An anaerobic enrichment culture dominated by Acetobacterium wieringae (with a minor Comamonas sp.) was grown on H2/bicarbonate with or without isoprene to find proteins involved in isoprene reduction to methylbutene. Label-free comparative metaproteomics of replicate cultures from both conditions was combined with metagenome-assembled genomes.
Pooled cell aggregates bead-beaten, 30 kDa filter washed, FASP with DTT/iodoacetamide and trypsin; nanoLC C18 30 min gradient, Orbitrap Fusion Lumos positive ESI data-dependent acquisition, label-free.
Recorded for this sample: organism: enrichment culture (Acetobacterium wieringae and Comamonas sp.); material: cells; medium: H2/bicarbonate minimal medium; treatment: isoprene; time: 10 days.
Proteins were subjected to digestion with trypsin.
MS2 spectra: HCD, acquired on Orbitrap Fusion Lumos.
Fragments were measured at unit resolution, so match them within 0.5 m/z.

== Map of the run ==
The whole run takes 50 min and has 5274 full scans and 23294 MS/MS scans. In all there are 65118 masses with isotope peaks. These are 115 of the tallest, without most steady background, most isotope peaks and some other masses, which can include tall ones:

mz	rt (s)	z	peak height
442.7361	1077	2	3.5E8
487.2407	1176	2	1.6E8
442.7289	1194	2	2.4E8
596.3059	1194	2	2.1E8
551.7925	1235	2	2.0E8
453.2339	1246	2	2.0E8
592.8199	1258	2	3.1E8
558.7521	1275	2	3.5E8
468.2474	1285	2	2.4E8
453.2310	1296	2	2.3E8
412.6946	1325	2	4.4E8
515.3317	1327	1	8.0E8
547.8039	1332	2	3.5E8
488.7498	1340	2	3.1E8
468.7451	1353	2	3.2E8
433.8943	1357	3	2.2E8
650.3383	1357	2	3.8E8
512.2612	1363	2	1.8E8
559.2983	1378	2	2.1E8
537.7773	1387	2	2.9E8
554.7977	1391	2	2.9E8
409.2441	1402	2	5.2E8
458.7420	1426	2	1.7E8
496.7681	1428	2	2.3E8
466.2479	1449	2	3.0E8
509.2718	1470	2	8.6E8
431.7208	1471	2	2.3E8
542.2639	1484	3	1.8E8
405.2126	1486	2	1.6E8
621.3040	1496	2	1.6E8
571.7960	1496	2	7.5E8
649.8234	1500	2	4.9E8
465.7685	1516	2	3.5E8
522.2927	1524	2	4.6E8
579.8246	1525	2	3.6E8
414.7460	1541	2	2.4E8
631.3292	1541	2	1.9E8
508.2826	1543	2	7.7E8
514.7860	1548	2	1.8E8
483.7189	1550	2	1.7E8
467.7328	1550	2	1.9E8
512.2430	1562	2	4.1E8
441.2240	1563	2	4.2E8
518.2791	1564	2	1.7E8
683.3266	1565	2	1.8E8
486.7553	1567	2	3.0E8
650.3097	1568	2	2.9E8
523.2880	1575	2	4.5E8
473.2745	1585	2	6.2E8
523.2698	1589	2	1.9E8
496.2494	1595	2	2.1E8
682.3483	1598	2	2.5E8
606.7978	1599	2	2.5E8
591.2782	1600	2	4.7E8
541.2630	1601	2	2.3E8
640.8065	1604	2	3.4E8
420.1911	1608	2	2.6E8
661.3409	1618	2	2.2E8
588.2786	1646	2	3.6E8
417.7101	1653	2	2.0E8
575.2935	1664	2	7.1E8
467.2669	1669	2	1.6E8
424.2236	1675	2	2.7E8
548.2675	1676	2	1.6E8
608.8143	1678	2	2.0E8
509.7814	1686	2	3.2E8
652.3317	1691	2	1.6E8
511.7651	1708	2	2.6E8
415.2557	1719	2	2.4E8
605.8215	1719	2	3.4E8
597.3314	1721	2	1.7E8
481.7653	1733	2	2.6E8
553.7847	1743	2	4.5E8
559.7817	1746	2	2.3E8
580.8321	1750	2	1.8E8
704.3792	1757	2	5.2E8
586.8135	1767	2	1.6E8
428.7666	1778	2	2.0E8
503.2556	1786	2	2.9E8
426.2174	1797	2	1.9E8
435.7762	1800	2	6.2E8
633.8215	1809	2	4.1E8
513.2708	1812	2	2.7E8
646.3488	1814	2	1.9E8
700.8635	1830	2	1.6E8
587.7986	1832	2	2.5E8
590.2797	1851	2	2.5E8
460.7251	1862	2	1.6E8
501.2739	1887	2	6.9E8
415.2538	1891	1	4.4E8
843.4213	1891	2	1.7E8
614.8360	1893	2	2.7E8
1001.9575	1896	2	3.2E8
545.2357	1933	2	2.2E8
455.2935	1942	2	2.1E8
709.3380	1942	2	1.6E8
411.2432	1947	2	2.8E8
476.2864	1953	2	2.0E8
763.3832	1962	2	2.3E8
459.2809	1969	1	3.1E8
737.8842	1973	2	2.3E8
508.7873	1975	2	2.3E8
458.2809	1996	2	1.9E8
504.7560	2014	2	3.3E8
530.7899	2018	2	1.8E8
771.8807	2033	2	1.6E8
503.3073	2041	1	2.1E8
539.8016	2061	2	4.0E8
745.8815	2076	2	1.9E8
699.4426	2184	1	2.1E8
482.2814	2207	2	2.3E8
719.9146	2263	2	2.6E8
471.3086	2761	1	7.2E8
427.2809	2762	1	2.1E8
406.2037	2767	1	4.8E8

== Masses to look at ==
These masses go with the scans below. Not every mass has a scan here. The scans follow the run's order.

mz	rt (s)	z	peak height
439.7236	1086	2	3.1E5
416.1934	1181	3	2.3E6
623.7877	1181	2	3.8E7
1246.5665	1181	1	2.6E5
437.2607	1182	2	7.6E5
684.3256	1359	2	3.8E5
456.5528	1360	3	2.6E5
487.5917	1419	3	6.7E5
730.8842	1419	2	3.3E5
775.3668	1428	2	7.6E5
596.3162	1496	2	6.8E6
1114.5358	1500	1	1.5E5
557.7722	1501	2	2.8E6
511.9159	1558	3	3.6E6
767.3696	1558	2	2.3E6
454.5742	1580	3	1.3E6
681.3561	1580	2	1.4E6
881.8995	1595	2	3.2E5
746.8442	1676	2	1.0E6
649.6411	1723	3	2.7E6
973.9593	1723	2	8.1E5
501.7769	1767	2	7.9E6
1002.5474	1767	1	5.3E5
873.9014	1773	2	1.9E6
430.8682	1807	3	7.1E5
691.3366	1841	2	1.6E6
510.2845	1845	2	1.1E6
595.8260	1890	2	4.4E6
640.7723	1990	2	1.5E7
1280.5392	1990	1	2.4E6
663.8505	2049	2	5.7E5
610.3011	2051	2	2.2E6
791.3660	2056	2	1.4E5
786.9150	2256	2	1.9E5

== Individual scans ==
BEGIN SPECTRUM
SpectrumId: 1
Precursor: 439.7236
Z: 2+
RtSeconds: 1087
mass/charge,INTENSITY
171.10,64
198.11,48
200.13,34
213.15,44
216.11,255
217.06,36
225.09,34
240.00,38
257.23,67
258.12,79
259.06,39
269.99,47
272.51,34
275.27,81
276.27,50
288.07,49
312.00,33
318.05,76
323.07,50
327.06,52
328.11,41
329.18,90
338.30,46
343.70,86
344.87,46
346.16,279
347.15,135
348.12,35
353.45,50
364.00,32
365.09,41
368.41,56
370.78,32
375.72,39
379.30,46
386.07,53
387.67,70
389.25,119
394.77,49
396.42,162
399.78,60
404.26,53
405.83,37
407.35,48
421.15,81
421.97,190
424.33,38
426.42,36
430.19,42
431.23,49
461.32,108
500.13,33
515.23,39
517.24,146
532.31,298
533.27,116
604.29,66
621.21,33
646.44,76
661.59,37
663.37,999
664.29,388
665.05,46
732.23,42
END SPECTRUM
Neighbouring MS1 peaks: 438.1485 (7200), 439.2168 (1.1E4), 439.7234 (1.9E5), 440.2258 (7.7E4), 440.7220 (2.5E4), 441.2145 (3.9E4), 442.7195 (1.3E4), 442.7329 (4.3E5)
First choice: SKMADAQK
Conf.: firm
Annotated peaks:
| m/z | ion |
|---|---|
| 198.11 | b2-18 |
| 216.11 | b2 |
| 257.23 | y2-18 |
| 275.27 | y2 |
| 329.18 | b3-18 or y3-17 |
| 346.16 | y3 |
| 396.42 | y7^2 |
| 461.32 | y4 |
| 532.31 | y5 |
| 533.27 | b5 |
| 604.29 | b6 |
| 663.37 | y6 |
| 664.29 | y6 M+1 |

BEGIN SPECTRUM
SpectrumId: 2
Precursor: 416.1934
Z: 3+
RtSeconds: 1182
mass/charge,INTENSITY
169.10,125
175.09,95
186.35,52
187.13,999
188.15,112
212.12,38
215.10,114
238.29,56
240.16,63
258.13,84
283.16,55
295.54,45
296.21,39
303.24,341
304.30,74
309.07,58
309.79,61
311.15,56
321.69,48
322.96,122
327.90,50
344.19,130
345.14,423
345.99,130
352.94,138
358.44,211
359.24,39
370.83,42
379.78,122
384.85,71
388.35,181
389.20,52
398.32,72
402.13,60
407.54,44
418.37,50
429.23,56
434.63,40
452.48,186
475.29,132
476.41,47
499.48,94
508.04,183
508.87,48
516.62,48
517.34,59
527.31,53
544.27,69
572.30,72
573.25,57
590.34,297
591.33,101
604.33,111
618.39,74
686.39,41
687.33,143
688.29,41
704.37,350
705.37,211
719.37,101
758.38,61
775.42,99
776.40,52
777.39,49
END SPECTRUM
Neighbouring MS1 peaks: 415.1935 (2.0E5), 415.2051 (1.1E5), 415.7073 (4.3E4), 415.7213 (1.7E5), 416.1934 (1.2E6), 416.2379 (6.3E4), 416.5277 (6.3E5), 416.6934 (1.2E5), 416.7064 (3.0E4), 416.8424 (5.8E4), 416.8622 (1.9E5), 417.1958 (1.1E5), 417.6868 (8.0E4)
First choice: DVEGAANN[Deamidated]GDKR
Conf.: firm
Annotated peaks:
| m/z | ion |
|---|---|
| 175.09 | y1 |
| 187.13 | a2 |
| 215.10 | b2 |
| 303.24 | y2 |
| 344.19 | b3 |
| 345.14 | y10^3 |
| 352.94 | y6^2 |
| 388.35 | y7^2 |
| 418.37 | y3 |
| 452.48 | y9^2 |
| 475.29 | y4 |
| 476.41 | y4 M+1 |
| 572.30 | y5-18 |
| 590.34 | y5 |
| 591.33 | y5 M+1 |
| 686.39 | y6-18 |
| 687.33 | y6-17 |
| 688.29 | y6-17 M+1 |
| 704.37 | y6 |
| 705.37 | y6 M+1 |
| 775.42 | y7 |
| 776.40 | y7 M+1 |

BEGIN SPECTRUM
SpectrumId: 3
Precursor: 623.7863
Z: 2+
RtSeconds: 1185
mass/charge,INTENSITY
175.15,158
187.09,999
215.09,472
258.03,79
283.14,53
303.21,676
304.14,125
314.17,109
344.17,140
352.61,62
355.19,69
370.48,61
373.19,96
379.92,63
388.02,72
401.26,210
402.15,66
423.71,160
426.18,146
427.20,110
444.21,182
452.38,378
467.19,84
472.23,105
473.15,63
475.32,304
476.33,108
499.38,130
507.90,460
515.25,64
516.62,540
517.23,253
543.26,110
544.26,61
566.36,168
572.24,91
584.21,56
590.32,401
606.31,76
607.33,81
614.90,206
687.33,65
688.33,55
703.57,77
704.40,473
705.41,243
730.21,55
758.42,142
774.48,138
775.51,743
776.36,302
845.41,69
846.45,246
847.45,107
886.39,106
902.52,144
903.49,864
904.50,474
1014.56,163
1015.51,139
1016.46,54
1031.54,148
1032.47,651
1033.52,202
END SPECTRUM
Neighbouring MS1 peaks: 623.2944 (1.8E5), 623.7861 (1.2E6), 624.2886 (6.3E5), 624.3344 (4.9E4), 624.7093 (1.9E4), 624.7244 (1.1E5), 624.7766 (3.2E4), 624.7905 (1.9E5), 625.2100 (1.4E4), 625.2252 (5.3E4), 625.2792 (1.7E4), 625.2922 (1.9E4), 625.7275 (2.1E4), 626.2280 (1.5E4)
Same neutral mass as scan 2, in a different charge state and at about the same time. The peaks in common include scan 2's y1, y2, y4, y5, y6, y6^2, y7 and y9^2.
First choice: DVEGAANN[Deamidated]GDKR
Conf.: good
Annotated peaks:
| m/z | ion |
|---|---|
| 175.15 | y1 |
| 187.09 | a2 |
| 215.09 | b2 |
| 303.21 | y2 |
| 344.17 | b3 |
| 352.61 | y6^2 |
| 373.19 | a4 |
| 401.26 | b4 or y3-17 |
| 423.71 | y8^2 |
| 444.21 | a5 |
| 452.38 | y9^2 |
| 472.23 | b5 |
| 475.32 | y4 |
| 476.33 | y4 M+1 |
| 515.25 | a6 |
| 517.23 | y10^2 |
| 543.26 | b6 |
| 566.36 | y11^2 |
| 572.24 | y5-18 |
| 590.32 | y5 |
| 614.90 | precursor-18^2 |
| 687.33 | y6-17 |
| 704.40 | y6 |
| 705.41 | y6 M+1 |
| 758.42 | y7-17 |
| 775.51 | y7 |
| 776.36 | y7 M+1 |
| 846.45 | y8 |
| 847.45 | y8 M+1 |
| 886.39 | y9-17 |
| 903.49 | y9 |
| 904.50 | y9 M+1 |
| 1032.47 | y10 |
| 1033.52 | y10 M+1 |

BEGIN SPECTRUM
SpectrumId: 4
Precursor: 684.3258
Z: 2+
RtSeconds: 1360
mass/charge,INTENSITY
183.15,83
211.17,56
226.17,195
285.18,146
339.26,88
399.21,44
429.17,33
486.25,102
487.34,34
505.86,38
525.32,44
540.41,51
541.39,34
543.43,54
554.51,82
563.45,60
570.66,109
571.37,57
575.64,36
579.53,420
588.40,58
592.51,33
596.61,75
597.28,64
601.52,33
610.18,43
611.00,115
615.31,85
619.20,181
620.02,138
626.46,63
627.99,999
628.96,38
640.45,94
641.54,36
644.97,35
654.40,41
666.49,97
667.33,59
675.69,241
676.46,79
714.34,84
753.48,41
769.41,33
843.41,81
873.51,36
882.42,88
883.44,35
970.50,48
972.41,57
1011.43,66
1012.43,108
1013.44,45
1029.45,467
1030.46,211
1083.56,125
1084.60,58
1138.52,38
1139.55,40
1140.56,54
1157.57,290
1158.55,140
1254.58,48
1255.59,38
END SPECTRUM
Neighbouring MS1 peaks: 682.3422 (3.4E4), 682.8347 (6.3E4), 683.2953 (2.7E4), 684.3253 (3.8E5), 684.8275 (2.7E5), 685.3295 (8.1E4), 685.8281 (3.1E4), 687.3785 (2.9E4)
First choice: LPKGEEVESNHE
Conf.: firm
Annotated peaks:
| m/z | ion |
|---|---|
| 183.15 | a2 |
| 211.17 | b2 |
| 285.18 | y2 |
| 339.26 | b3 |
| 399.21 | y3 |
| 486.25 | y4 |
| 487.34 | y4 M+1 |
| 525.32 | b5 |
| 579.53 | y10^2 |
| 597.28 | y5-18 |
| 611.00 | b11^2 |
| 615.31 | y5 |
| 626.46 | a6 |
| 627.99 | y11^2 |
| 654.40 | b6 |
| 675.69 | precursor-18^2 |
| 714.34 | y6 |
| 753.48 | b7 |
| 843.41 | y7 |
| 882.42 | b8 |
| 883.44 | b8 M+1 |
| 972.41 | y8 |
| 1011.43 | y9-18 |
| 1012.43 | y9-17 |
| 1013.44 | y9-17 M+1 |
| 1029.45 | y9 |
| 1030.46 | y9 M+1 |
| 1083.56 | b10 |
| 1084.60 | b10 M+1 |
| 1139.55 | y10-18 |
| 1140.56 | y10-17 |
| 1157.57 | y10 |
| 1158.55 | y10 M+1 |
| 1254.58 | y11 |
| 1255.59 | y11 M+1 |

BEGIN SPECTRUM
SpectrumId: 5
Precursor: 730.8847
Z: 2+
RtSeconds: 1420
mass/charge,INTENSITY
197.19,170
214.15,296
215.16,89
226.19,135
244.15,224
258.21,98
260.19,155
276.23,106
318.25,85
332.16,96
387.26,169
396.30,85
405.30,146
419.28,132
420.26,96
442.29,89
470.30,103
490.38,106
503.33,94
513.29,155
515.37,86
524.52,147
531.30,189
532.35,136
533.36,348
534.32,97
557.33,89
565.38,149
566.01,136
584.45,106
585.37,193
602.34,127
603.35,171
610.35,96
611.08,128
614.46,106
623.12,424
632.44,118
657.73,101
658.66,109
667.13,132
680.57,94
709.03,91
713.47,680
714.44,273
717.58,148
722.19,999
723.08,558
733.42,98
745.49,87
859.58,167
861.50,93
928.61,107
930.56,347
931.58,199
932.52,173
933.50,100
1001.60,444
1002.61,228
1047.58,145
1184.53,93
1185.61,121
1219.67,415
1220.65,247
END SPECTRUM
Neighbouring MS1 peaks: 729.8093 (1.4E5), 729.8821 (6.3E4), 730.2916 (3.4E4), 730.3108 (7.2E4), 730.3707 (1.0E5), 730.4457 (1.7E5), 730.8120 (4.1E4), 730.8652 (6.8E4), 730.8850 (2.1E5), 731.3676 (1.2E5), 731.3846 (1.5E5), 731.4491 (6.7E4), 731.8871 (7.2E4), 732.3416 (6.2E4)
First choice: TDDKAANLVKEEK
Conf.: firm
Annotated peaks:
| m/z | ion |
|---|---|
| 258.21 | y2-18 |
| 276.23 | y2 |
| 332.16 | b3 |
| 387.26 | y3-18 |
| 405.30 | y3 |
| 442.29 | b4-18 |
| 503.33 | a5 |
| 513.29 | b5-18 |
| 515.37 | y4-18 |
| 531.30 | b5 |
| 533.36 | y4 |
| 534.32 | y4 M+1 |
| 565.38 | y10^2 |
| 602.34 | b6 |
| 623.12 | y11^2 |
| 632.44 | y5 |
| 680.57 | y12^2 |
| 722.19 | precursor-18^2 |
| 745.49 | y6 |
| 859.58 | y7 |
| 928.61 | b9 |
| 930.56 | y8 |
| 931.58 | y8 M+1 |
| 1001.60 | y9 |
| 1002.61 | y9 M+1 |
| 1185.61 | b11 |

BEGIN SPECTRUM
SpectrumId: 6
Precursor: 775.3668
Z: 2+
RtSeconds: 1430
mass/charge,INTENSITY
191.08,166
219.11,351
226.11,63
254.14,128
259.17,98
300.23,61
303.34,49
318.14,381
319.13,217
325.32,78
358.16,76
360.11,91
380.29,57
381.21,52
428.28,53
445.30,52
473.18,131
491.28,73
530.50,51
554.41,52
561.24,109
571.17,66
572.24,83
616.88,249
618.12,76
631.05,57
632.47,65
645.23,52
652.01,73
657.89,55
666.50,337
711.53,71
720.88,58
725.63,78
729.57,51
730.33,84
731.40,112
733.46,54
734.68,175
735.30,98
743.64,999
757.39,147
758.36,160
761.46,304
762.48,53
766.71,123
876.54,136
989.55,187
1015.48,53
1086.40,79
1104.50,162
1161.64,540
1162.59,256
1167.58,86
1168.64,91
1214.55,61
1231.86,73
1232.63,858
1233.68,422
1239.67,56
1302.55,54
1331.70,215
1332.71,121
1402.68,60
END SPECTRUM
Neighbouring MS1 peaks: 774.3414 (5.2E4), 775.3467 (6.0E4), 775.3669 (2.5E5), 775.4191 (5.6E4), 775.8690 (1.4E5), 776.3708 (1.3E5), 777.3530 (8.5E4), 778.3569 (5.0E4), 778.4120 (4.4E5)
First choice: M[Oxidation]AVAGDLDNRGDATK
Conf.: firm
Annotated peaks:
| m/z | ion |
|---|---|
| 191.08 | a2 |
| 219.11 | b2 |
| 300.23 | b3-18 |
| 318.14 | b3 |
| 428.28 | b5-18 |
| 473.18 | y5-18 |
| 491.28 | y5 |
| 561.24 | b6 |
| 616.88 | y12^2 |
| 666.50 | y13^2 |
| 761.46 | y7 |
| 762.48 | y7 M+1 |
| 766.71 | precursor-18^2 |
| 876.54 | y8 |
| 989.55 | y9 |
| 1104.50 | y10 |
| 1161.64 | y11 |
| 1162.59 | y11 M+1 |
| 1232.63 | y12 |
| 1233.68 | y12 M+1 |
| 1302.55 | b13 |
| 1331.70 | y13 |
| 1332.71 | y13 M+1 |
| 1402.68 | y14 |

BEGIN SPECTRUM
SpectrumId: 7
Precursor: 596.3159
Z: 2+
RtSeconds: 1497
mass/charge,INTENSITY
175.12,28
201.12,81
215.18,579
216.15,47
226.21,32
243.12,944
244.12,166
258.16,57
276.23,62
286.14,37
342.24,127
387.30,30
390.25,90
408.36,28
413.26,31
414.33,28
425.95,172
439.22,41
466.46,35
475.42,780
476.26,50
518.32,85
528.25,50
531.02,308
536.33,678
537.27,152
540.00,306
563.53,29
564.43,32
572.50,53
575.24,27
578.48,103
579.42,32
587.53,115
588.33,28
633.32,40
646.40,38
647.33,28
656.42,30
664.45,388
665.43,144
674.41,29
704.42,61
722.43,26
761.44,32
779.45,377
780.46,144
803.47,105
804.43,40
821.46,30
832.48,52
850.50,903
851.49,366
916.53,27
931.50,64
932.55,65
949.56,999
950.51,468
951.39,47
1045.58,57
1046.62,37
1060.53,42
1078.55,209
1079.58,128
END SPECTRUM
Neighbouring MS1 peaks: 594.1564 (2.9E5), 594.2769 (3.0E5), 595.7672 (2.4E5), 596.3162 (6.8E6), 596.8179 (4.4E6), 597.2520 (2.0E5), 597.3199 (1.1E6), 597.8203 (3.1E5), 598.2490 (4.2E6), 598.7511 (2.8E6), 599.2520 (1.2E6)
First choice: LEVADKPYEK
Conf.: firm
Annotated peaks:
| m/z | ion |
|---|---|
| 215.18 | a2 |
| 243.12 | b2 |
| 258.16 | y2-18 |
| 276.23 | y2 |
| 342.24 | b3 |
| 390.25 | y6^2 |
| 413.26 | b4 |
| 425.95 | y7^2 |
| 439.22 | y3 |
| 475.42 | y8^2 |
| 518.32 | y4-18 |
| 528.25 | b5 |
| 531.02 | y9-18^2 |
| 536.33 | y4 |
| 537.27 | y4 M+1 |
| 540.00 | y9^2 |
| 587.53 | precursor-18^2 |
| 646.40 | y5-18 |
| 656.42 | b6 |
| 664.45 | y5 |
| 665.43 | y5 M+1 |
| 761.44 | y6-18 |
| 779.45 | y6 |
| 780.46 | y6 M+1 |
| 832.48 | y7-18 |
| 850.50 | y7 |
| 851.49 | y7 M+1 |
| 916.53 | b8 |
| 931.50 | y8-18 |
| 932.55 | y8-17 |
| 949.56 | y8 |
| 950.51 | y8 M+1 |
| 1045.58 | b9 |
| 1046.62 | b9 M+1 |
| 1060.53 | y9-18 |
| 1078.55 | y9 |
| 1079.58 | y9 M+1 |

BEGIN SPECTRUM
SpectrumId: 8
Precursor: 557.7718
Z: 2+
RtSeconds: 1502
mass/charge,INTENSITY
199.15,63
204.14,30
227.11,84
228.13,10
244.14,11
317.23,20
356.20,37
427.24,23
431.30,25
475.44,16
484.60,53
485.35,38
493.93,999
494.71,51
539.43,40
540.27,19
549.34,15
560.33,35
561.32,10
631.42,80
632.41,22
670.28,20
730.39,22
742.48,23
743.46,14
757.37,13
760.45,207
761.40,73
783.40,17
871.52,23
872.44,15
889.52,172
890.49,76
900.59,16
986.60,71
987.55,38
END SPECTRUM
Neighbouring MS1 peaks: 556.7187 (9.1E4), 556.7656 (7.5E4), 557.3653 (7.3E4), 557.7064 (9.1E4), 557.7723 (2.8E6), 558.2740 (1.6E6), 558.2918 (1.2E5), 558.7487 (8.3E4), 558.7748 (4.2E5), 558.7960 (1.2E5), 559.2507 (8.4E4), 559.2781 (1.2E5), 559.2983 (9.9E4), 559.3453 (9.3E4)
First choice: GAPEEAENLGK
Conf.: firm
Annotated peaks:
| m/z | ion |
|---|---|
| 204.14 | y2 |
| 431.30 | y4 |
| 493.93 | y9^2 |
| 560.33 | y5 |
| 561.32 | y5 M+1 |
| 631.42 | y6 |
| 632.41 | y6 M+1 |
| 742.48 | y7-18 |
| 760.45 | y7 |
| 761.40 | y7 M+1 |
| 871.52 | y8-18 |
| 889.52 | y8 |
| 890.49 | y8 M+1 |
| 986.60 | y9 |
| 987.55 | y9 M+1 |

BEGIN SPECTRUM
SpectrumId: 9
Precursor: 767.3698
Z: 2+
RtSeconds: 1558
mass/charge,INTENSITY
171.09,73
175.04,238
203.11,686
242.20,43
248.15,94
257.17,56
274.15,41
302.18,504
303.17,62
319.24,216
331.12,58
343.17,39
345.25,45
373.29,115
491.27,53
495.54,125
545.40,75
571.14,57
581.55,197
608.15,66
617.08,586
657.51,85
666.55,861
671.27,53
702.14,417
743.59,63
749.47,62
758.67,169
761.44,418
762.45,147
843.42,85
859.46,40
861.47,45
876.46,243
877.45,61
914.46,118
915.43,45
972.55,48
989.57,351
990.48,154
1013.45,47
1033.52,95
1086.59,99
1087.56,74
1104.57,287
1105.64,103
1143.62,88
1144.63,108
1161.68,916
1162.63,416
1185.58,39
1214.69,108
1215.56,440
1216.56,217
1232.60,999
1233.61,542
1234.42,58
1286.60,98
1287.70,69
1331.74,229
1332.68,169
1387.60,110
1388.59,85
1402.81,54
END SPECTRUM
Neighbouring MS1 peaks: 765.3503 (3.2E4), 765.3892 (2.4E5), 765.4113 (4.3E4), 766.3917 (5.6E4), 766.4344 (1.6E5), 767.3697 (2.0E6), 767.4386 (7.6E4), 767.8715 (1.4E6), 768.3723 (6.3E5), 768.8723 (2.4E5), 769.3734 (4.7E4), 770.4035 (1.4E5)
Against scan 6, this peptide measures about 15.99 Da lighter. Recurring here: that scan's y9, y10, y11, y12, y12^2, y13, y13^2 and y14. Moved by the same mass: that scan's b2 to 203.11, b3 to 302.18, b6 to 545.40, b13 to 1286.60.
First choice: MAVAGDLDNRGDATK
Conf.: firm
Annotated peaks:
| m/z | ion |
|---|---|
| 175.04 | a2 |
| 203.11 | b2 |
| 248.15 | y2 |
| 274.15 | a3 |
| 302.18 | b3 |
| 319.24 | y3 |
| 345.25 | a4 |
| 373.29 | b4 |
| 491.27 | y5 |
| 495.54 | y9^2 |
| 545.40 | b6 |
| 581.55 | y11^2 |
| 617.08 | y12^2 |
| 657.51 | y13-18^2 |
| 666.55 | y13^2 |
| 702.14 | y14^2 |
| 758.67 | precursor-18^2 |
| 761.44 | y7 |
| 762.45 | y7 M+1 |
| 876.46 | y8 |
| 877.45 | y8 M+1 |
| 972.55 | y9-17 |
| 989.57 | y9 |
| 990.48 | y9 M+1 |
| 1086.59 | y10-18 |
| 1104.57 | y10 |
| 1105.64 | y10 M+1 |
| 1143.62 | y11-18 |
| 1144.63 | y11-17 |
| 1161.68 | y11 |
| 1162.63 | y11 M+1 |
| 1214.69 | y12-18 |
| 1215.56 | b12 |
| 1216.56 | b12 M+1 |
| 1232.60 | y12 |
| 1233.61 | y12 M+1 |
| 1286.60 | b13 |
| 1287.70 | b13 M+1 |
| 1331.74 | y13 |
| 1332.68 | y13 M+1 |
| 1387.60 | b14 |
| 1388.59 | b14 M+1 |
| 1402.81 | y14 |

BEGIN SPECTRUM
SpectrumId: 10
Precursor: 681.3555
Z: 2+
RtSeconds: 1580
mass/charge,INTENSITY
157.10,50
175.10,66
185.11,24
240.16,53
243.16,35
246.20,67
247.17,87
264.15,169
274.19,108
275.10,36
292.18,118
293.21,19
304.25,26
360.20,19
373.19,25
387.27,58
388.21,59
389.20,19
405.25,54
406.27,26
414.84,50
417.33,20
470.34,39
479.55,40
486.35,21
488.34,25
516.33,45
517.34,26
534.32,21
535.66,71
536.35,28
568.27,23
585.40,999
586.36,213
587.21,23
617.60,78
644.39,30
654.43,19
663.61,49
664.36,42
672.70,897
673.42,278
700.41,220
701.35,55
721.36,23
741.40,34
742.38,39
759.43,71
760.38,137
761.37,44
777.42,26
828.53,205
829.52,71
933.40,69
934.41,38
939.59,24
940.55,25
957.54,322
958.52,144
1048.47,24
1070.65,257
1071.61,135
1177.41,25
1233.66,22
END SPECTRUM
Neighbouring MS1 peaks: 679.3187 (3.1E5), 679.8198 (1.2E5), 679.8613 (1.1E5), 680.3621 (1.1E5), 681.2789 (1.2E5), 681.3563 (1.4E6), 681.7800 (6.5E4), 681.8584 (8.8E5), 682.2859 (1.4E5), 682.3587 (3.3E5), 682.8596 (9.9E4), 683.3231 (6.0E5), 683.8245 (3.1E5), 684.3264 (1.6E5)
First choice: QYIEKDPALER
Conf.: firm
Annotated peaks:
| m/z | ion |
|---|---|
| 157.10 | y1-18 |
| 175.10 | y1 |
| 264.15 | a2 |
| 274.19 | b2-18 |
| 292.18 | b2 |
| 304.25 | y2 |
| 387.27 | b3-18 |
| 388.21 | b3-17 |
| 389.20 | b3-17 M+1 |
| 405.25 | b3 |
| 414.84 | y7^2 |
| 417.33 | y3 |
| 488.34 | y4 |
| 516.33 | b4-18 |
| 534.32 | b4 |
| 568.27 | y5-17 |
| 585.40 | y5 |
| 586.36 | y5 M+1 |
| 644.39 | b5-18 |
| 672.70 | precursor-18^2 |
| 700.41 | y6 |
| 701.35 | y6 M+1 |
| 759.43 | b6-18 |
| 760.38 | b6-17 |
| 761.37 | b6-17 M+1 |
| 777.42 | b6 |
| 828.53 | y7 |
| 829.52 | y7 M+1 |
| 939.59 | y8-18 |
| 940.55 | y8-17 |
| 957.54 | y8 |
| 958.52 | y8 M+1 |
| 1070.65 | y9 |
| 1071.61 | y9 M+1 |
| 1233.66 | y10 |

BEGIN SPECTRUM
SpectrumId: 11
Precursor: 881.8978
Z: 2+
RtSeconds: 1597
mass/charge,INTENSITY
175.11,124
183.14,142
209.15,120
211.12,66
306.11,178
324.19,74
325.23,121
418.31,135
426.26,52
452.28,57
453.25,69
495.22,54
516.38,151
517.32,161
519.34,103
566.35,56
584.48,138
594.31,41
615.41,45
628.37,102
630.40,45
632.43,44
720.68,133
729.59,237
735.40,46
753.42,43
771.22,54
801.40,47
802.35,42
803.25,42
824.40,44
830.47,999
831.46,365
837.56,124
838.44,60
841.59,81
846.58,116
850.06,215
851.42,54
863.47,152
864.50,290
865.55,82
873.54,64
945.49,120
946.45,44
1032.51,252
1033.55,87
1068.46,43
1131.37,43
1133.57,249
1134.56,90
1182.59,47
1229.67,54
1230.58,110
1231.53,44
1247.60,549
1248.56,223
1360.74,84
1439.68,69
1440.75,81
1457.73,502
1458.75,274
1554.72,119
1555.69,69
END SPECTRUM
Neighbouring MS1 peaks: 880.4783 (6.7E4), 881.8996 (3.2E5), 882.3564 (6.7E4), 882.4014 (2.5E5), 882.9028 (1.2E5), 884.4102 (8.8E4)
First choice: TGM[Oxidation]PINTSDPSEVGADR
Conf.: firm
Annotated peaks:
| m/z | ion |
|---|---|
| 175.11 | y1 |
| 306.11 | b3 |
| 418.31 | y4 |
| 516.38 | b5 |
| 517.32 | y5 |
| 615.41 | y12-18^2 |
| 628.37 | y6-18 |
| 630.40 | b6 |
| 729.59 | y14^2 |
| 801.40 | b8-17 |
| 830.47 | y8 |
| 831.46 | y8 M+1 |
| 945.49 | y9 |
| 946.45 | y9 M+1 |
| 1032.51 | y10 |
| 1033.55 | y10 M+1 |
| 1133.57 | y11 |
| 1134.56 | y11 M+1 |
| 1230.58 | y12-17 |
| 1231.53 | y12-17 M+1 |
| 1247.60 | y12 |
| 1248.56 | y12 M+1 |
| 1360.74 | y13 |
| 1439.68 | y14-18 |
| 1440.75 | y14-17 |
| 1457.73 | y14 |
| 1458.75 | y14 M+1 |

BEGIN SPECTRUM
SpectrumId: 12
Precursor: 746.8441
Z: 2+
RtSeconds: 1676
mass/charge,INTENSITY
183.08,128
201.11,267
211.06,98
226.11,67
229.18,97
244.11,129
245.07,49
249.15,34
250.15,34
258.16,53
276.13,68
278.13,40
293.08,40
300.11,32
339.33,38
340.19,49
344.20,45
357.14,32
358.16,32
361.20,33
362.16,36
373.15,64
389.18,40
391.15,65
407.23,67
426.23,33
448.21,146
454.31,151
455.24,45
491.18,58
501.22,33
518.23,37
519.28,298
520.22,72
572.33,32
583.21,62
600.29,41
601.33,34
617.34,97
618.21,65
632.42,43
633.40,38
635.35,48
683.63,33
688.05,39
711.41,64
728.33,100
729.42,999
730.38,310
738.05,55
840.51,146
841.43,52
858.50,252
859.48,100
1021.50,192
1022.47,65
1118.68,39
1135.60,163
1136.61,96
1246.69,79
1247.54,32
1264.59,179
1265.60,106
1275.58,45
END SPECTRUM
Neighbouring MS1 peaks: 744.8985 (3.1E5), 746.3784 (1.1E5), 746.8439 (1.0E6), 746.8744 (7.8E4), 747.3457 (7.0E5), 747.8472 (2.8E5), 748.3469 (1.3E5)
First choice: EVENYEPIAGDEK
Conf.: firm
Annotated peaks:
| m/z | ion |
|---|---|
| 201.11 | a2 |
| 211.06 | b2-18 |
| 229.18 | b2 |
| 258.16 | y2-18 |
| 276.13 | y2 |
| 340.19 | b3-18 |
| 358.16 | b3 |
| 373.15 | y3-18 |
| 391.15 | y3 |
| 448.21 | y4 |
| 454.31 | b4-18 |
| 501.22 | y5-18 |
| 519.28 | y5 |
| 520.22 | y5 M+1 |
| 617.34 | b5-18 |
| 632.42 | y6 |
| 635.35 | b5 |
| 711.41 | y7-18 |
| 729.42 | y7 |
| 730.38 | y7 M+1 |
| 738.05 | precursor-18^2 |
| 840.51 | y8-18 |
| 858.50 | y8 |
| 859.48 | y8 M+1 |
| 1021.50 | y9 |
| 1022.47 | y9 M+1 |
| 1135.60 | y10 |
| 1136.61 | y10 M+1 |
| 1246.69 | y11-18 |
| 1264.59 | y11 |
| 1265.60 | y11 M+1 |

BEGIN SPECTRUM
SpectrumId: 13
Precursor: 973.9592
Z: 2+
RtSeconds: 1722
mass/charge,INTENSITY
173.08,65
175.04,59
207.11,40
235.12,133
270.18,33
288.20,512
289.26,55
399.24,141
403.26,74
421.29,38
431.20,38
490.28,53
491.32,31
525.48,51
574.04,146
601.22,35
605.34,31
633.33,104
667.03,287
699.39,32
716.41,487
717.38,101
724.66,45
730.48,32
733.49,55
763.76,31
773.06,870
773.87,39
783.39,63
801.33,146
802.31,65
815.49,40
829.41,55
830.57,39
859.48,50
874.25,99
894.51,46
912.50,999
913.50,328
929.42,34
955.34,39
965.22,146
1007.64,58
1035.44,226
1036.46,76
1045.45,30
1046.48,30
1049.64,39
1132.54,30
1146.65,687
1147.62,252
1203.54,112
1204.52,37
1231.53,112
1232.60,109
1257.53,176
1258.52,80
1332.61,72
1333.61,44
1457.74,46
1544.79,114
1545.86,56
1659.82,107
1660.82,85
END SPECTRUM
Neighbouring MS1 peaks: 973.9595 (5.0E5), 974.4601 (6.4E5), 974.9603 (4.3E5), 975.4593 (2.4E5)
First choice: SLSDPDGEPHPVPESDLR
Conf.: firm
Annotated peaks:
| m/z | ion |
|---|---|
| 173.08 | a2 |
| 175.04 | y1 |
| 270.18 | b3-18 |
| 288.20 | y2 or b3 |
| 490.28 | y4 |
| 525.48 | y9^2 |
| 574.04 | y10^2 |
| 667.03 | y12^2 |
| 699.39 | y6-17 |
| 716.41 | y6 |
| 717.38 | y6 M+1 |
| 773.06 | y14^2 or b15^2 |
| 783.39 | b8-18 |
| 801.33 | b8 |
| 802.31 | b8 M+1 |
| 815.49 | y7 |
| 874.25 | y16^2 |
| 894.51 | y8-18 |
| 912.50 | y8 |
| 913.50 | y8 M+1 |
| 965.22 | precursor-18^2 |
| 1035.44 | b10 |
| 1036.46 | b10 M+1 |
| 1049.64 | y9 |
| 1132.54 | b11 |
| 1146.65 | y10 |
| 1147.62 | y10 M+1 |
| 1203.54 | a12 |
| 1231.53 | b12 |
| 1232.60 | b12 M+1 |
| 1332.61 | y12 |
| 1333.61 | y12 M+1 |
| 1457.74 | b14 |
| 1544.79 | y14 |
| 1545.86 | y14 M+1 |
| 1659.82 | y15 |
| 1660.82 | y15 M+1 |

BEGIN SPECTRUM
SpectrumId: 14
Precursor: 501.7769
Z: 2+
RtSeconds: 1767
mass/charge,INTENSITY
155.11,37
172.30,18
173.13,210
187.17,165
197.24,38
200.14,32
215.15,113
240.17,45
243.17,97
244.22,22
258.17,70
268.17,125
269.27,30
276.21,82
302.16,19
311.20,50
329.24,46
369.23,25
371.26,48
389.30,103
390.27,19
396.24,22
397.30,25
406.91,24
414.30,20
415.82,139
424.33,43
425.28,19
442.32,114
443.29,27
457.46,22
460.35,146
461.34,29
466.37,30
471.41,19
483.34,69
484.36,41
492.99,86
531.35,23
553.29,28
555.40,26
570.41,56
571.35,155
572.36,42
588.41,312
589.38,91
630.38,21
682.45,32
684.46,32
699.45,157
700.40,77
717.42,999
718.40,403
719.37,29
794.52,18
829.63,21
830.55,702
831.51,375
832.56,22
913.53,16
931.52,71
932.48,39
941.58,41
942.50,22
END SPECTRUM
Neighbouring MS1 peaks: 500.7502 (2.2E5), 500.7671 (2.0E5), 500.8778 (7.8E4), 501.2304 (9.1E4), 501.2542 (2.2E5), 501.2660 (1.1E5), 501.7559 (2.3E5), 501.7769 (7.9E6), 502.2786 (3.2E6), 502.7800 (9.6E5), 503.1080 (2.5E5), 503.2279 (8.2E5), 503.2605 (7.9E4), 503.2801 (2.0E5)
First choice: ATIEQALEK
Conf.: firm
Annotated peaks:
| m/z | ion |
|---|---|
| 155.11 | b2-18 |
| 173.13 | b2 |
| 268.17 | b3-18 |
| 276.21 | y2 |
| 371.26 | y3-18 |
| 389.30 | y3 |
| 390.27 | y3 M+1 |
| 397.30 | b4-18 |
| 415.82 | y7^2 |
| 442.32 | y4-18 |
| 460.35 | y4 |
| 461.34 | y4 M+1 |
| 466.37 | y8^2 |
| 492.99 | precursor-18^2 |
| 570.41 | y5-18 |
| 571.35 | y5-17 |
| 572.36 | y5-17 M+1 |
| 588.41 | y5 |
| 589.38 | y5 M+1 |
| 699.45 | y6-18 or a7 |
| 717.42 | y6 |
| 718.40 | y6 M+1 |
| 830.55 | y7 |
| 831.51 | y7 M+1 |
| 913.53 | y8-18 |
| 931.52 | y8 |
| 932.48 | y8 M+1 |

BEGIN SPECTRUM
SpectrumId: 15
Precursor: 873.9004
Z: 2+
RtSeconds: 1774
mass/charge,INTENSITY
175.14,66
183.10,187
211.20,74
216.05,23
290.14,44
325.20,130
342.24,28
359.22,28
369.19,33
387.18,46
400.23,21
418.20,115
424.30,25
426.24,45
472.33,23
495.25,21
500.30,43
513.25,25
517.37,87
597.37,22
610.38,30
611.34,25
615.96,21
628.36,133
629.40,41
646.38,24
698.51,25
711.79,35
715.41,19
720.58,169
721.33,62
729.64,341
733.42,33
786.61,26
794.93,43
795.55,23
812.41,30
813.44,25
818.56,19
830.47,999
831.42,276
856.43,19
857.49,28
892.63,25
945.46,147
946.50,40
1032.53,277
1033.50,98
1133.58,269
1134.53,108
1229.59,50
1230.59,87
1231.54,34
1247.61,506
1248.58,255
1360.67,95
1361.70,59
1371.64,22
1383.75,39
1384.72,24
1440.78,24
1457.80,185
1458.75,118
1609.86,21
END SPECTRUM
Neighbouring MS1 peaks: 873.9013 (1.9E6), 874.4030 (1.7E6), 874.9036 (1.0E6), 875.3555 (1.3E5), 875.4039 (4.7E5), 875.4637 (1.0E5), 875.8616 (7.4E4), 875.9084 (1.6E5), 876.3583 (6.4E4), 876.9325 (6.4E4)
Relative to scan 11, the neutral mass is about 15.99 Da lighter. Shared peaks include scan 11's y5, y8, y9, y10, y11, y12, y13 and y14^2.
First choice: TGMPINTSDPSEVGADR
Conf.: firm
Annotated peaks:
| m/z | ion |
|---|---|
| 175.14 | y1 |
| 359.22 | a4 |
| 369.19 | b4-18 |
| 387.18 | b4 |
| 400.23 | y4-18 |
| 418.20 | y4 |
| 472.33 | a5 |
| 517.37 | y5 |
| 597.37 | b6-17 |
| 628.36 | y6-18 |
| 646.38 | y6 |
| 698.51 | b7-17 |
| 720.58 | y14-18^2 |
| 729.64 | y14^2 |
| 733.42 | y7 |
| 794.93 | y15^2 |
| 812.41 | y8-18 |
| 830.47 | y8 |
| 831.42 | y8 M+1 |
| 945.46 | y9 |
| 946.50 | y9 M+1 |
| 1032.53 | y10 |
| 1033.50 | y10 M+1 |
| 1133.58 | y11 |
| 1134.53 | y11 M+1 |
| 1229.59 | y12-18 |
| 1230.59 | b12 |
| 1231.54 | b12 M+1 |
| 1247.61 | y12 |
| 1248.58 | y12 M+1 |
| 1360.67 | y13 |
| 1361.70 | y13 M+1 |
| 1457.80 | y14 or b15 |

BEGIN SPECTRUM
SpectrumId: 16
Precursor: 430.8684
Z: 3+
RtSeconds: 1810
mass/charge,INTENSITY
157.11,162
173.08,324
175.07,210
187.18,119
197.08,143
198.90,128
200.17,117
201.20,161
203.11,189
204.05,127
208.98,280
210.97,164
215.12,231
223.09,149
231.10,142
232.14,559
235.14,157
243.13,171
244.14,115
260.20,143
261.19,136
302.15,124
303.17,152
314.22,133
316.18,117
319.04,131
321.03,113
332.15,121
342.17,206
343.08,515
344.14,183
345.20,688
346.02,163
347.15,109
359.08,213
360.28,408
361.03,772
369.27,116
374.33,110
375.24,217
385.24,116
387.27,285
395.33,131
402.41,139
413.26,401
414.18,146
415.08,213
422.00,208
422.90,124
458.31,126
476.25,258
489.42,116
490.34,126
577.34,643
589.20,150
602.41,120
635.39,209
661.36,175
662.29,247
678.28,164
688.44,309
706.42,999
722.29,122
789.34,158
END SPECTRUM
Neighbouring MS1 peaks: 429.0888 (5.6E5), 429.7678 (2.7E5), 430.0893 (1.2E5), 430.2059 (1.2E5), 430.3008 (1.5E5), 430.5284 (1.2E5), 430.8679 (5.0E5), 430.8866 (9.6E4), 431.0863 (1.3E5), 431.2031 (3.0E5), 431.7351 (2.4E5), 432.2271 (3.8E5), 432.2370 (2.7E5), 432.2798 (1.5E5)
First choice: no confident match

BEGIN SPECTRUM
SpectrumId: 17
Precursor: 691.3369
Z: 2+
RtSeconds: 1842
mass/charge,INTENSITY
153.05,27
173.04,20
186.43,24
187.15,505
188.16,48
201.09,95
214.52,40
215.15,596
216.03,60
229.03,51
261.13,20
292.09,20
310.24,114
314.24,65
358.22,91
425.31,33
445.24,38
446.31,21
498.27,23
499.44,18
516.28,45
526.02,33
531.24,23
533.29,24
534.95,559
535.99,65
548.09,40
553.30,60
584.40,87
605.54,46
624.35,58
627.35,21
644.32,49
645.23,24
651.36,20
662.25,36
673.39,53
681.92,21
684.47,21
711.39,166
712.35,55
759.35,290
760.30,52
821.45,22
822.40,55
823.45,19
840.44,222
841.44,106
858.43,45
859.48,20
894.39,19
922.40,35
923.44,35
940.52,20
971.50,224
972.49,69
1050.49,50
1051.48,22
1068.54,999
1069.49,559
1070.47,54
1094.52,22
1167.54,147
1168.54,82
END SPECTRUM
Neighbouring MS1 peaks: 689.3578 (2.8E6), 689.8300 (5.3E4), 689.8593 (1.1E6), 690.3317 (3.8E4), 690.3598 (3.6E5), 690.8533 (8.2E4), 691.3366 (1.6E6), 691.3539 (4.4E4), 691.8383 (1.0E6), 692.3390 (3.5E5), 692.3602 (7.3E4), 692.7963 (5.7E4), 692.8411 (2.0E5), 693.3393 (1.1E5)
First choice: TIVPMESAQDYK
Conf.: firm
Annotated peaks:
| m/z | ion |
|---|---|
| 187.15 | a2 |
| 215.15 | b2 |
| 310.24 | y2 |
| 314.24 | b3 |
| 425.31 | y3 |
| 534.95 | y9^2 |
| 553.30 | y4 |
| 584.40 | y10^2 |
| 624.35 | y5 |
| 711.39 | y6 |
| 712.35 | y6 M+1 |
| 822.40 | y7-18 |
| 840.44 | y7 |
| 841.44 | y7 M+1 |
| 940.52 | b9-17 |
| 971.50 | y8 |
| 972.49 | y8 M+1 |
| 1050.49 | y9-18 |
| 1068.54 | y9 |
| 1069.49 | y9 M+1 |
| 1167.54 | y10 |
| 1168.54 | y10 M+1 |

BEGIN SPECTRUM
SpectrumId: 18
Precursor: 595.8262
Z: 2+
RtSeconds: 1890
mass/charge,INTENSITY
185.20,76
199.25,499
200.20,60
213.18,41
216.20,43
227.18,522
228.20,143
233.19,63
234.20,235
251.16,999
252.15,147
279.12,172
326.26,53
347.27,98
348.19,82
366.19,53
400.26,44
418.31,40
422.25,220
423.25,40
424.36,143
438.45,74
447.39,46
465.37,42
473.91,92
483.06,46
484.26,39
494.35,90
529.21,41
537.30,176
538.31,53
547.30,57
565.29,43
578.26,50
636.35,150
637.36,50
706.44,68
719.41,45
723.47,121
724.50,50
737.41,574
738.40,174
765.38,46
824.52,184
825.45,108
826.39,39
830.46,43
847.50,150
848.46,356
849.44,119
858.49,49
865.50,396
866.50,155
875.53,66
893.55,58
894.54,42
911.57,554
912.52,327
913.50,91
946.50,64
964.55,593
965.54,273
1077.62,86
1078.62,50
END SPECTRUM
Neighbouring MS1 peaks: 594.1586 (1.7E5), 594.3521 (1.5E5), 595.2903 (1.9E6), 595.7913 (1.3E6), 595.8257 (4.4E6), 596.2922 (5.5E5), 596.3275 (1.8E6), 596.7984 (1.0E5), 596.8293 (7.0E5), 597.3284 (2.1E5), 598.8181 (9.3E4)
First choice: LLVQTVDGMSK
Conf.: firm
Annotated peaks:
| m/z | ion |
|---|---|
| 199.25 | a2 |
| 216.20 | y2-18 |
| 227.18 | b2 |
| 234.20 | y2 |
| 326.26 | b3 |
| 347.27 | y3-18 |
| 422.25 | y4 |
| 423.25 | y4 M+1 |
| 424.36 | y8-18^2 |
| 473.91 | y9-18^2 |
| 537.30 | y5 |
| 636.35 | y6 |
| 719.41 | y7-18 |
| 737.41 | y7 |
| 738.40 | y7 M+1 |
| 847.50 | y8-18 |
| 848.46 | y8-17 |
| 849.44 | y8-17 M+1 |
| 865.50 | y8 |
| 866.50 | y8 M+1 |
| 946.50 | y9-18 |
| 964.55 | y9 |
| 965.54 | y9 M+1 |
| 1077.62 | y10 |
| 1078.62 | y10 M+1 |

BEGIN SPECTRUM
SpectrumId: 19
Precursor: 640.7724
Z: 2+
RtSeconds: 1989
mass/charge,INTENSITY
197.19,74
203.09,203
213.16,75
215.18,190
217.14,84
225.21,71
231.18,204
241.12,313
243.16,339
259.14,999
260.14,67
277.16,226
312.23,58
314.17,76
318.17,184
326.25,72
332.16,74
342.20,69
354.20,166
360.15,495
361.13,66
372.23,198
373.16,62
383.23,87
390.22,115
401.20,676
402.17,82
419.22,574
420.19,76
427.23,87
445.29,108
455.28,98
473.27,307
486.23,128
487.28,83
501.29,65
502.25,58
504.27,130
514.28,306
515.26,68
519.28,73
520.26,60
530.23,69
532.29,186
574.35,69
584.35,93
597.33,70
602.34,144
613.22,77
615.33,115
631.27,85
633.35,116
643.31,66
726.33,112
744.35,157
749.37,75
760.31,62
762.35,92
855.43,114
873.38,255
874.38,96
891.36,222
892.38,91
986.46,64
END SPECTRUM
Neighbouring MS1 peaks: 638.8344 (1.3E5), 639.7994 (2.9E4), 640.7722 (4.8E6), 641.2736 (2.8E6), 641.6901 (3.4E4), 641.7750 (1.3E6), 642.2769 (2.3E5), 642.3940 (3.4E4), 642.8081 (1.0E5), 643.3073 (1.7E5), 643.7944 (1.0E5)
First choice: SDDTITEELEE
Conf.: firm
Annotated peaks:
| m/z | ion |
|---|---|
| 203.09 | b2 |
| 259.14 | y2-18 |
| 277.16 | y2 |
| 318.17 | b3 |
| 372.23 | y3-18 |
| 373.16 | y3-18 M+1 |
| 390.22 | y3 |
| 401.20 | b4-18 |
| 402.17 | b4-18 M+1 |
| 419.22 | b4 |
| 420.19 | b4 M+1 |
| 501.29 | y4-18 |
| 504.27 | a5 |
| 514.28 | b5-18 |
| 519.28 | y4 |
| 532.29 | b5 |
| 615.33 | b6-18 |
| 633.35 | b6 |
| 744.35 | b7-18 |
| 749.37 | y6 |
| 762.35 | b7 |
| 873.38 | b8-18 |
| 874.38 | b8-18 M+1 |
| 891.36 | b8 |
| 892.38 | b8 M+1 |
| 986.46 | b9-18 |

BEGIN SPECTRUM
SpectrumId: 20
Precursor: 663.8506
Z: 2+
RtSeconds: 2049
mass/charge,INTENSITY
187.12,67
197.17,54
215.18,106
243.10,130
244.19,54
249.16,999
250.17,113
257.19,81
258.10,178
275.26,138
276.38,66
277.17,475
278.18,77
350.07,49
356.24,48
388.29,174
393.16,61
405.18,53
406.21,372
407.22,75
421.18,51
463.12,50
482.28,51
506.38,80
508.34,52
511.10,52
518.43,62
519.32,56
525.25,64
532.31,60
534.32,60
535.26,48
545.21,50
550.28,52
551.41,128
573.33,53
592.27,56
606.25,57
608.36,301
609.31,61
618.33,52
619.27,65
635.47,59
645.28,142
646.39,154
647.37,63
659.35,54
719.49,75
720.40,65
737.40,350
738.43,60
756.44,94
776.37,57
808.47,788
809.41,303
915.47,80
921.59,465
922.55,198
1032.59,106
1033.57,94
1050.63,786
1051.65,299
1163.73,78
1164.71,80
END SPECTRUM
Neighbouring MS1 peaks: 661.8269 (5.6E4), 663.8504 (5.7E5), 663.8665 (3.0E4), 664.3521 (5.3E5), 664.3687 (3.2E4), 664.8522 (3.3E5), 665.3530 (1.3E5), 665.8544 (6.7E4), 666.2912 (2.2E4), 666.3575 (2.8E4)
First choice: YLEIAEGYIQK
Conf.: firm
Annotated peaks:
| m/z | ion |
|---|---|
| 249.16 | a2 |
| 257.19 | y2-18 |
| 258.10 | y2-17 |
| 275.26 | y2 |
| 277.17 | b2 |
| 388.29 | y3 |
| 406.21 | b3 |
| 407.22 | b3 M+1 |
| 519.32 | b4 |
| 534.32 | y4-17 |
| 551.41 | y4 |
| 608.36 | y5 |
| 609.31 | y5 M+1 |
| 737.40 | y6 |
| 738.43 | y6 M+1 |
| 776.37 | b7 |
| 808.47 | y7 |
| 809.41 | y7 M+1 |
| 921.59 | y8 |
| 922.55 | y8 M+1 |
| 1032.59 | y9-18 |
| 1050.63 | y9 |
| 1051.65 | y9 M+1 |

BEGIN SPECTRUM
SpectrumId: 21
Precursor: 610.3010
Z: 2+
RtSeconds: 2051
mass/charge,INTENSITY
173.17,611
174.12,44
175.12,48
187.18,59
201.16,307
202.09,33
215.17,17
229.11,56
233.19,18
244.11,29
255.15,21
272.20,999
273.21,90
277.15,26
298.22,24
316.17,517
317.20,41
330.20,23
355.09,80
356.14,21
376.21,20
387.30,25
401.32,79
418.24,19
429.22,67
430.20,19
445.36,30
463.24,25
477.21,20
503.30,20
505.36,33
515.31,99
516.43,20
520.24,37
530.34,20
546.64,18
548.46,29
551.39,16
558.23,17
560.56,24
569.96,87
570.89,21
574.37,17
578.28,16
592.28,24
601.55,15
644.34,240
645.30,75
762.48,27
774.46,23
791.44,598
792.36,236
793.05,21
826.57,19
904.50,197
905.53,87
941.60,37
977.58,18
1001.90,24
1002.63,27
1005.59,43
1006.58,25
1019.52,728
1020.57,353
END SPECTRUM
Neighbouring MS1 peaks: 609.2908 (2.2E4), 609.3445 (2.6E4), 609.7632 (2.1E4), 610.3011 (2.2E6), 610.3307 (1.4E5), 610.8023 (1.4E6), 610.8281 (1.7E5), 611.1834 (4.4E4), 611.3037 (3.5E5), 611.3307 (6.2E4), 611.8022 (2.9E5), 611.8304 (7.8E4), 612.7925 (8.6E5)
First choice: SIDIFEQDPR
Conf.: firm
Annotated peaks:
| m/z | ion |
|---|---|
| 173.17 | a2 |
| 175.12 | y1 |
| 201.16 | b2 |
| 255.15 | y2-17 |
| 272.20 | y2 |
| 298.22 | b3-18 |
| 316.17 | b3 |
| 387.30 | y3 |
| 401.32 | a4 |
| 429.22 | b4 |
| 430.20 | b4 M+1 |
| 515.31 | y4 |
| 516.43 | y4 M+1 |
| 644.34 | y5 |
| 645.30 | y5 M+1 |
| 774.46 | y6-17 |
| 791.44 | y6 |
| 792.36 | y6 M+1 |
| 904.50 | y7 |
| 905.53 | y7 M+1 |
| 1019.52 | y8 |
| 1020.57 | y8 M+1 |

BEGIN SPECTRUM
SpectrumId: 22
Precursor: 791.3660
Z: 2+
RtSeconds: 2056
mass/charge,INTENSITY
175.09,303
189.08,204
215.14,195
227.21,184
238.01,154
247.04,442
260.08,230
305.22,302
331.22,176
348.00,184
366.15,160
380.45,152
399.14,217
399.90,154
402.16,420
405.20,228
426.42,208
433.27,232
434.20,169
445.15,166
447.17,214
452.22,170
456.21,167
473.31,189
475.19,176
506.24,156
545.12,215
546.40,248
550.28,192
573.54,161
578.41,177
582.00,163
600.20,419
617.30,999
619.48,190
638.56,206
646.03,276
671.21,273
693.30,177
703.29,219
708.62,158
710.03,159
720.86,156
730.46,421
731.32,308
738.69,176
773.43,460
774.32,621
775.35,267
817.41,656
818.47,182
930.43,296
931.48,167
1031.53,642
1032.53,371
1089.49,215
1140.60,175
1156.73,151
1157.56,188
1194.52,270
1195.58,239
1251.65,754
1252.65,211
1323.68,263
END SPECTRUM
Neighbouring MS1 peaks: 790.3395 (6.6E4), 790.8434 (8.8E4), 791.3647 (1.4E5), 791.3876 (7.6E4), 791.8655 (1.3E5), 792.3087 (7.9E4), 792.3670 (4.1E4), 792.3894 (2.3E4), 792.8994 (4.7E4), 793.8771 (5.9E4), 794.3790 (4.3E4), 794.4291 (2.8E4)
First choice: GMAAGYTLSLPDDDR
Conf.: firm
Annotated peaks:
| m/z | ion |
|---|---|
| 175.09 | y1 |
| 189.08 | b2 |
| 260.08 | b3 |
| 331.22 | b4 |
| 405.20 | y3 |
| 617.30 | y5 |
| 730.46 | y6 |
| 817.41 | y7 |
| 818.47 | y7 M+1 |
| 930.43 | y8 |
| 931.48 | y8 M+1 |
| 1031.53 | y9 |
| 1032.53 | y9 M+1 |
| 1194.52 | y10 |
| 1195.58 | y10 M+1 |
| 1251.65 | y11 |
| 1252.65 | y11 M+1 |

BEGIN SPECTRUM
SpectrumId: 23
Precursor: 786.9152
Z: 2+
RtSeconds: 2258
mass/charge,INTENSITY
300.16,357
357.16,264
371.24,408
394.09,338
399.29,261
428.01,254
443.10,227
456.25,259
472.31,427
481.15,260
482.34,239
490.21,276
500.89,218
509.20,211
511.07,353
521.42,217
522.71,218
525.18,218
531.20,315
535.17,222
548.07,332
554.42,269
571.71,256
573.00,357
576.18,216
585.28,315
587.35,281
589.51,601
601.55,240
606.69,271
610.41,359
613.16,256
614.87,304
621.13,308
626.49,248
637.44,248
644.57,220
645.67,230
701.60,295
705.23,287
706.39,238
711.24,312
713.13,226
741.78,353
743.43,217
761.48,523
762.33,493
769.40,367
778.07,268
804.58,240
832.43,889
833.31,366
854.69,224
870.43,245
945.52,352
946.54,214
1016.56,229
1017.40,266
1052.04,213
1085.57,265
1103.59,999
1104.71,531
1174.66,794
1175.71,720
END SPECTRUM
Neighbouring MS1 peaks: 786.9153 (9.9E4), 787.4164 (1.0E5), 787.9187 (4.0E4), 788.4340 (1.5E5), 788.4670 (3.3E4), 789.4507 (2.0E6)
First choice: ADIVASALAGDLETAR
Conf.: firm
Annotated peaks:
| m/z | ion |
|---|---|
| 300.16 | b3 |
| 371.24 | a4 |
| 399.29 | b4 |
| 589.51 | y5 |
| 610.41 | b7-18 |
| 637.44 | y13^2 |
| 743.43 | y7-18 |
| 761.48 | y7 |
| 778.07 | precursor-18^2 |
| 832.43 | y8 |
| 833.31 | y8 M+1 |
| 945.52 | y9 |
| 946.54 | y9 M+1 |
| 1016.56 | y10 |
| 1085.57 | y11-18 |
| 1103.59 | y11 |
| 1104.71 | y11 M+1 |
| 1174.66 | y12 |
| 1175.71 | y12 M+1 |

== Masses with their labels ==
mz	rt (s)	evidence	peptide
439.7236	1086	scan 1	SKMADAQK
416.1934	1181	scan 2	DVEGAANN[Deamidated]GDKR
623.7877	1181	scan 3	DVEGAANN[Deamidated]GDKR
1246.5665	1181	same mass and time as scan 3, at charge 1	DVEGAANN[Deamidated]GDKR
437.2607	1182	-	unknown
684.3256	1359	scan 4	LPKGEEVESNHE
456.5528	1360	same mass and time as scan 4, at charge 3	LPKGEEVESNHE
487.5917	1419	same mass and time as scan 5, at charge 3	TDDKAANLVKEEK
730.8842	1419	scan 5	TDDKAANLVKEEK
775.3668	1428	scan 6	M[Oxidation]AVAGDLDNRGDATK
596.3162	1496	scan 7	LEVADKPYEK
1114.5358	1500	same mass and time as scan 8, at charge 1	GAPEEAENLGK
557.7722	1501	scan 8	GAPEEAENLGK
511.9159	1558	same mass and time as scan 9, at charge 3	MAVAGDLDNRGDATK
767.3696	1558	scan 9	MAVAGDLDNRGDATK
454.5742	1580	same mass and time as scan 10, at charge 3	QYIEKDPALER
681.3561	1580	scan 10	QYIEKDPALER
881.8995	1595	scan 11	TGM[Oxidation]PINTSDPSEVGADR
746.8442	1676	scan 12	EVENYEPIAGDEK
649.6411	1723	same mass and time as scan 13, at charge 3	SLSDPDGEPHPVPESDLR
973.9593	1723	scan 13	SLSDPDGEPHPVPESDLR
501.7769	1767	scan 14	ATIEQALEK
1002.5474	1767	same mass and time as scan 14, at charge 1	ATIEQALEK
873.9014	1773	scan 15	TGMPINTSDPSEVGADR
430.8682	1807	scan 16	unknown
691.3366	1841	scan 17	TIVPMESAQDYK
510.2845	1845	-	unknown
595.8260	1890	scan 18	LLVQTVDGMSK
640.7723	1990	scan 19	SDDTITEELEE
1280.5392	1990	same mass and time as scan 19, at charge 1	SDDTITEELEE
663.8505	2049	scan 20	YLEIAEGYIQK
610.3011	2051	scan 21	SIDIFEQDPR
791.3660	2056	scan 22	GMAAGYTLSLPDDDR
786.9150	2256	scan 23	ADIVASALAGDLETAR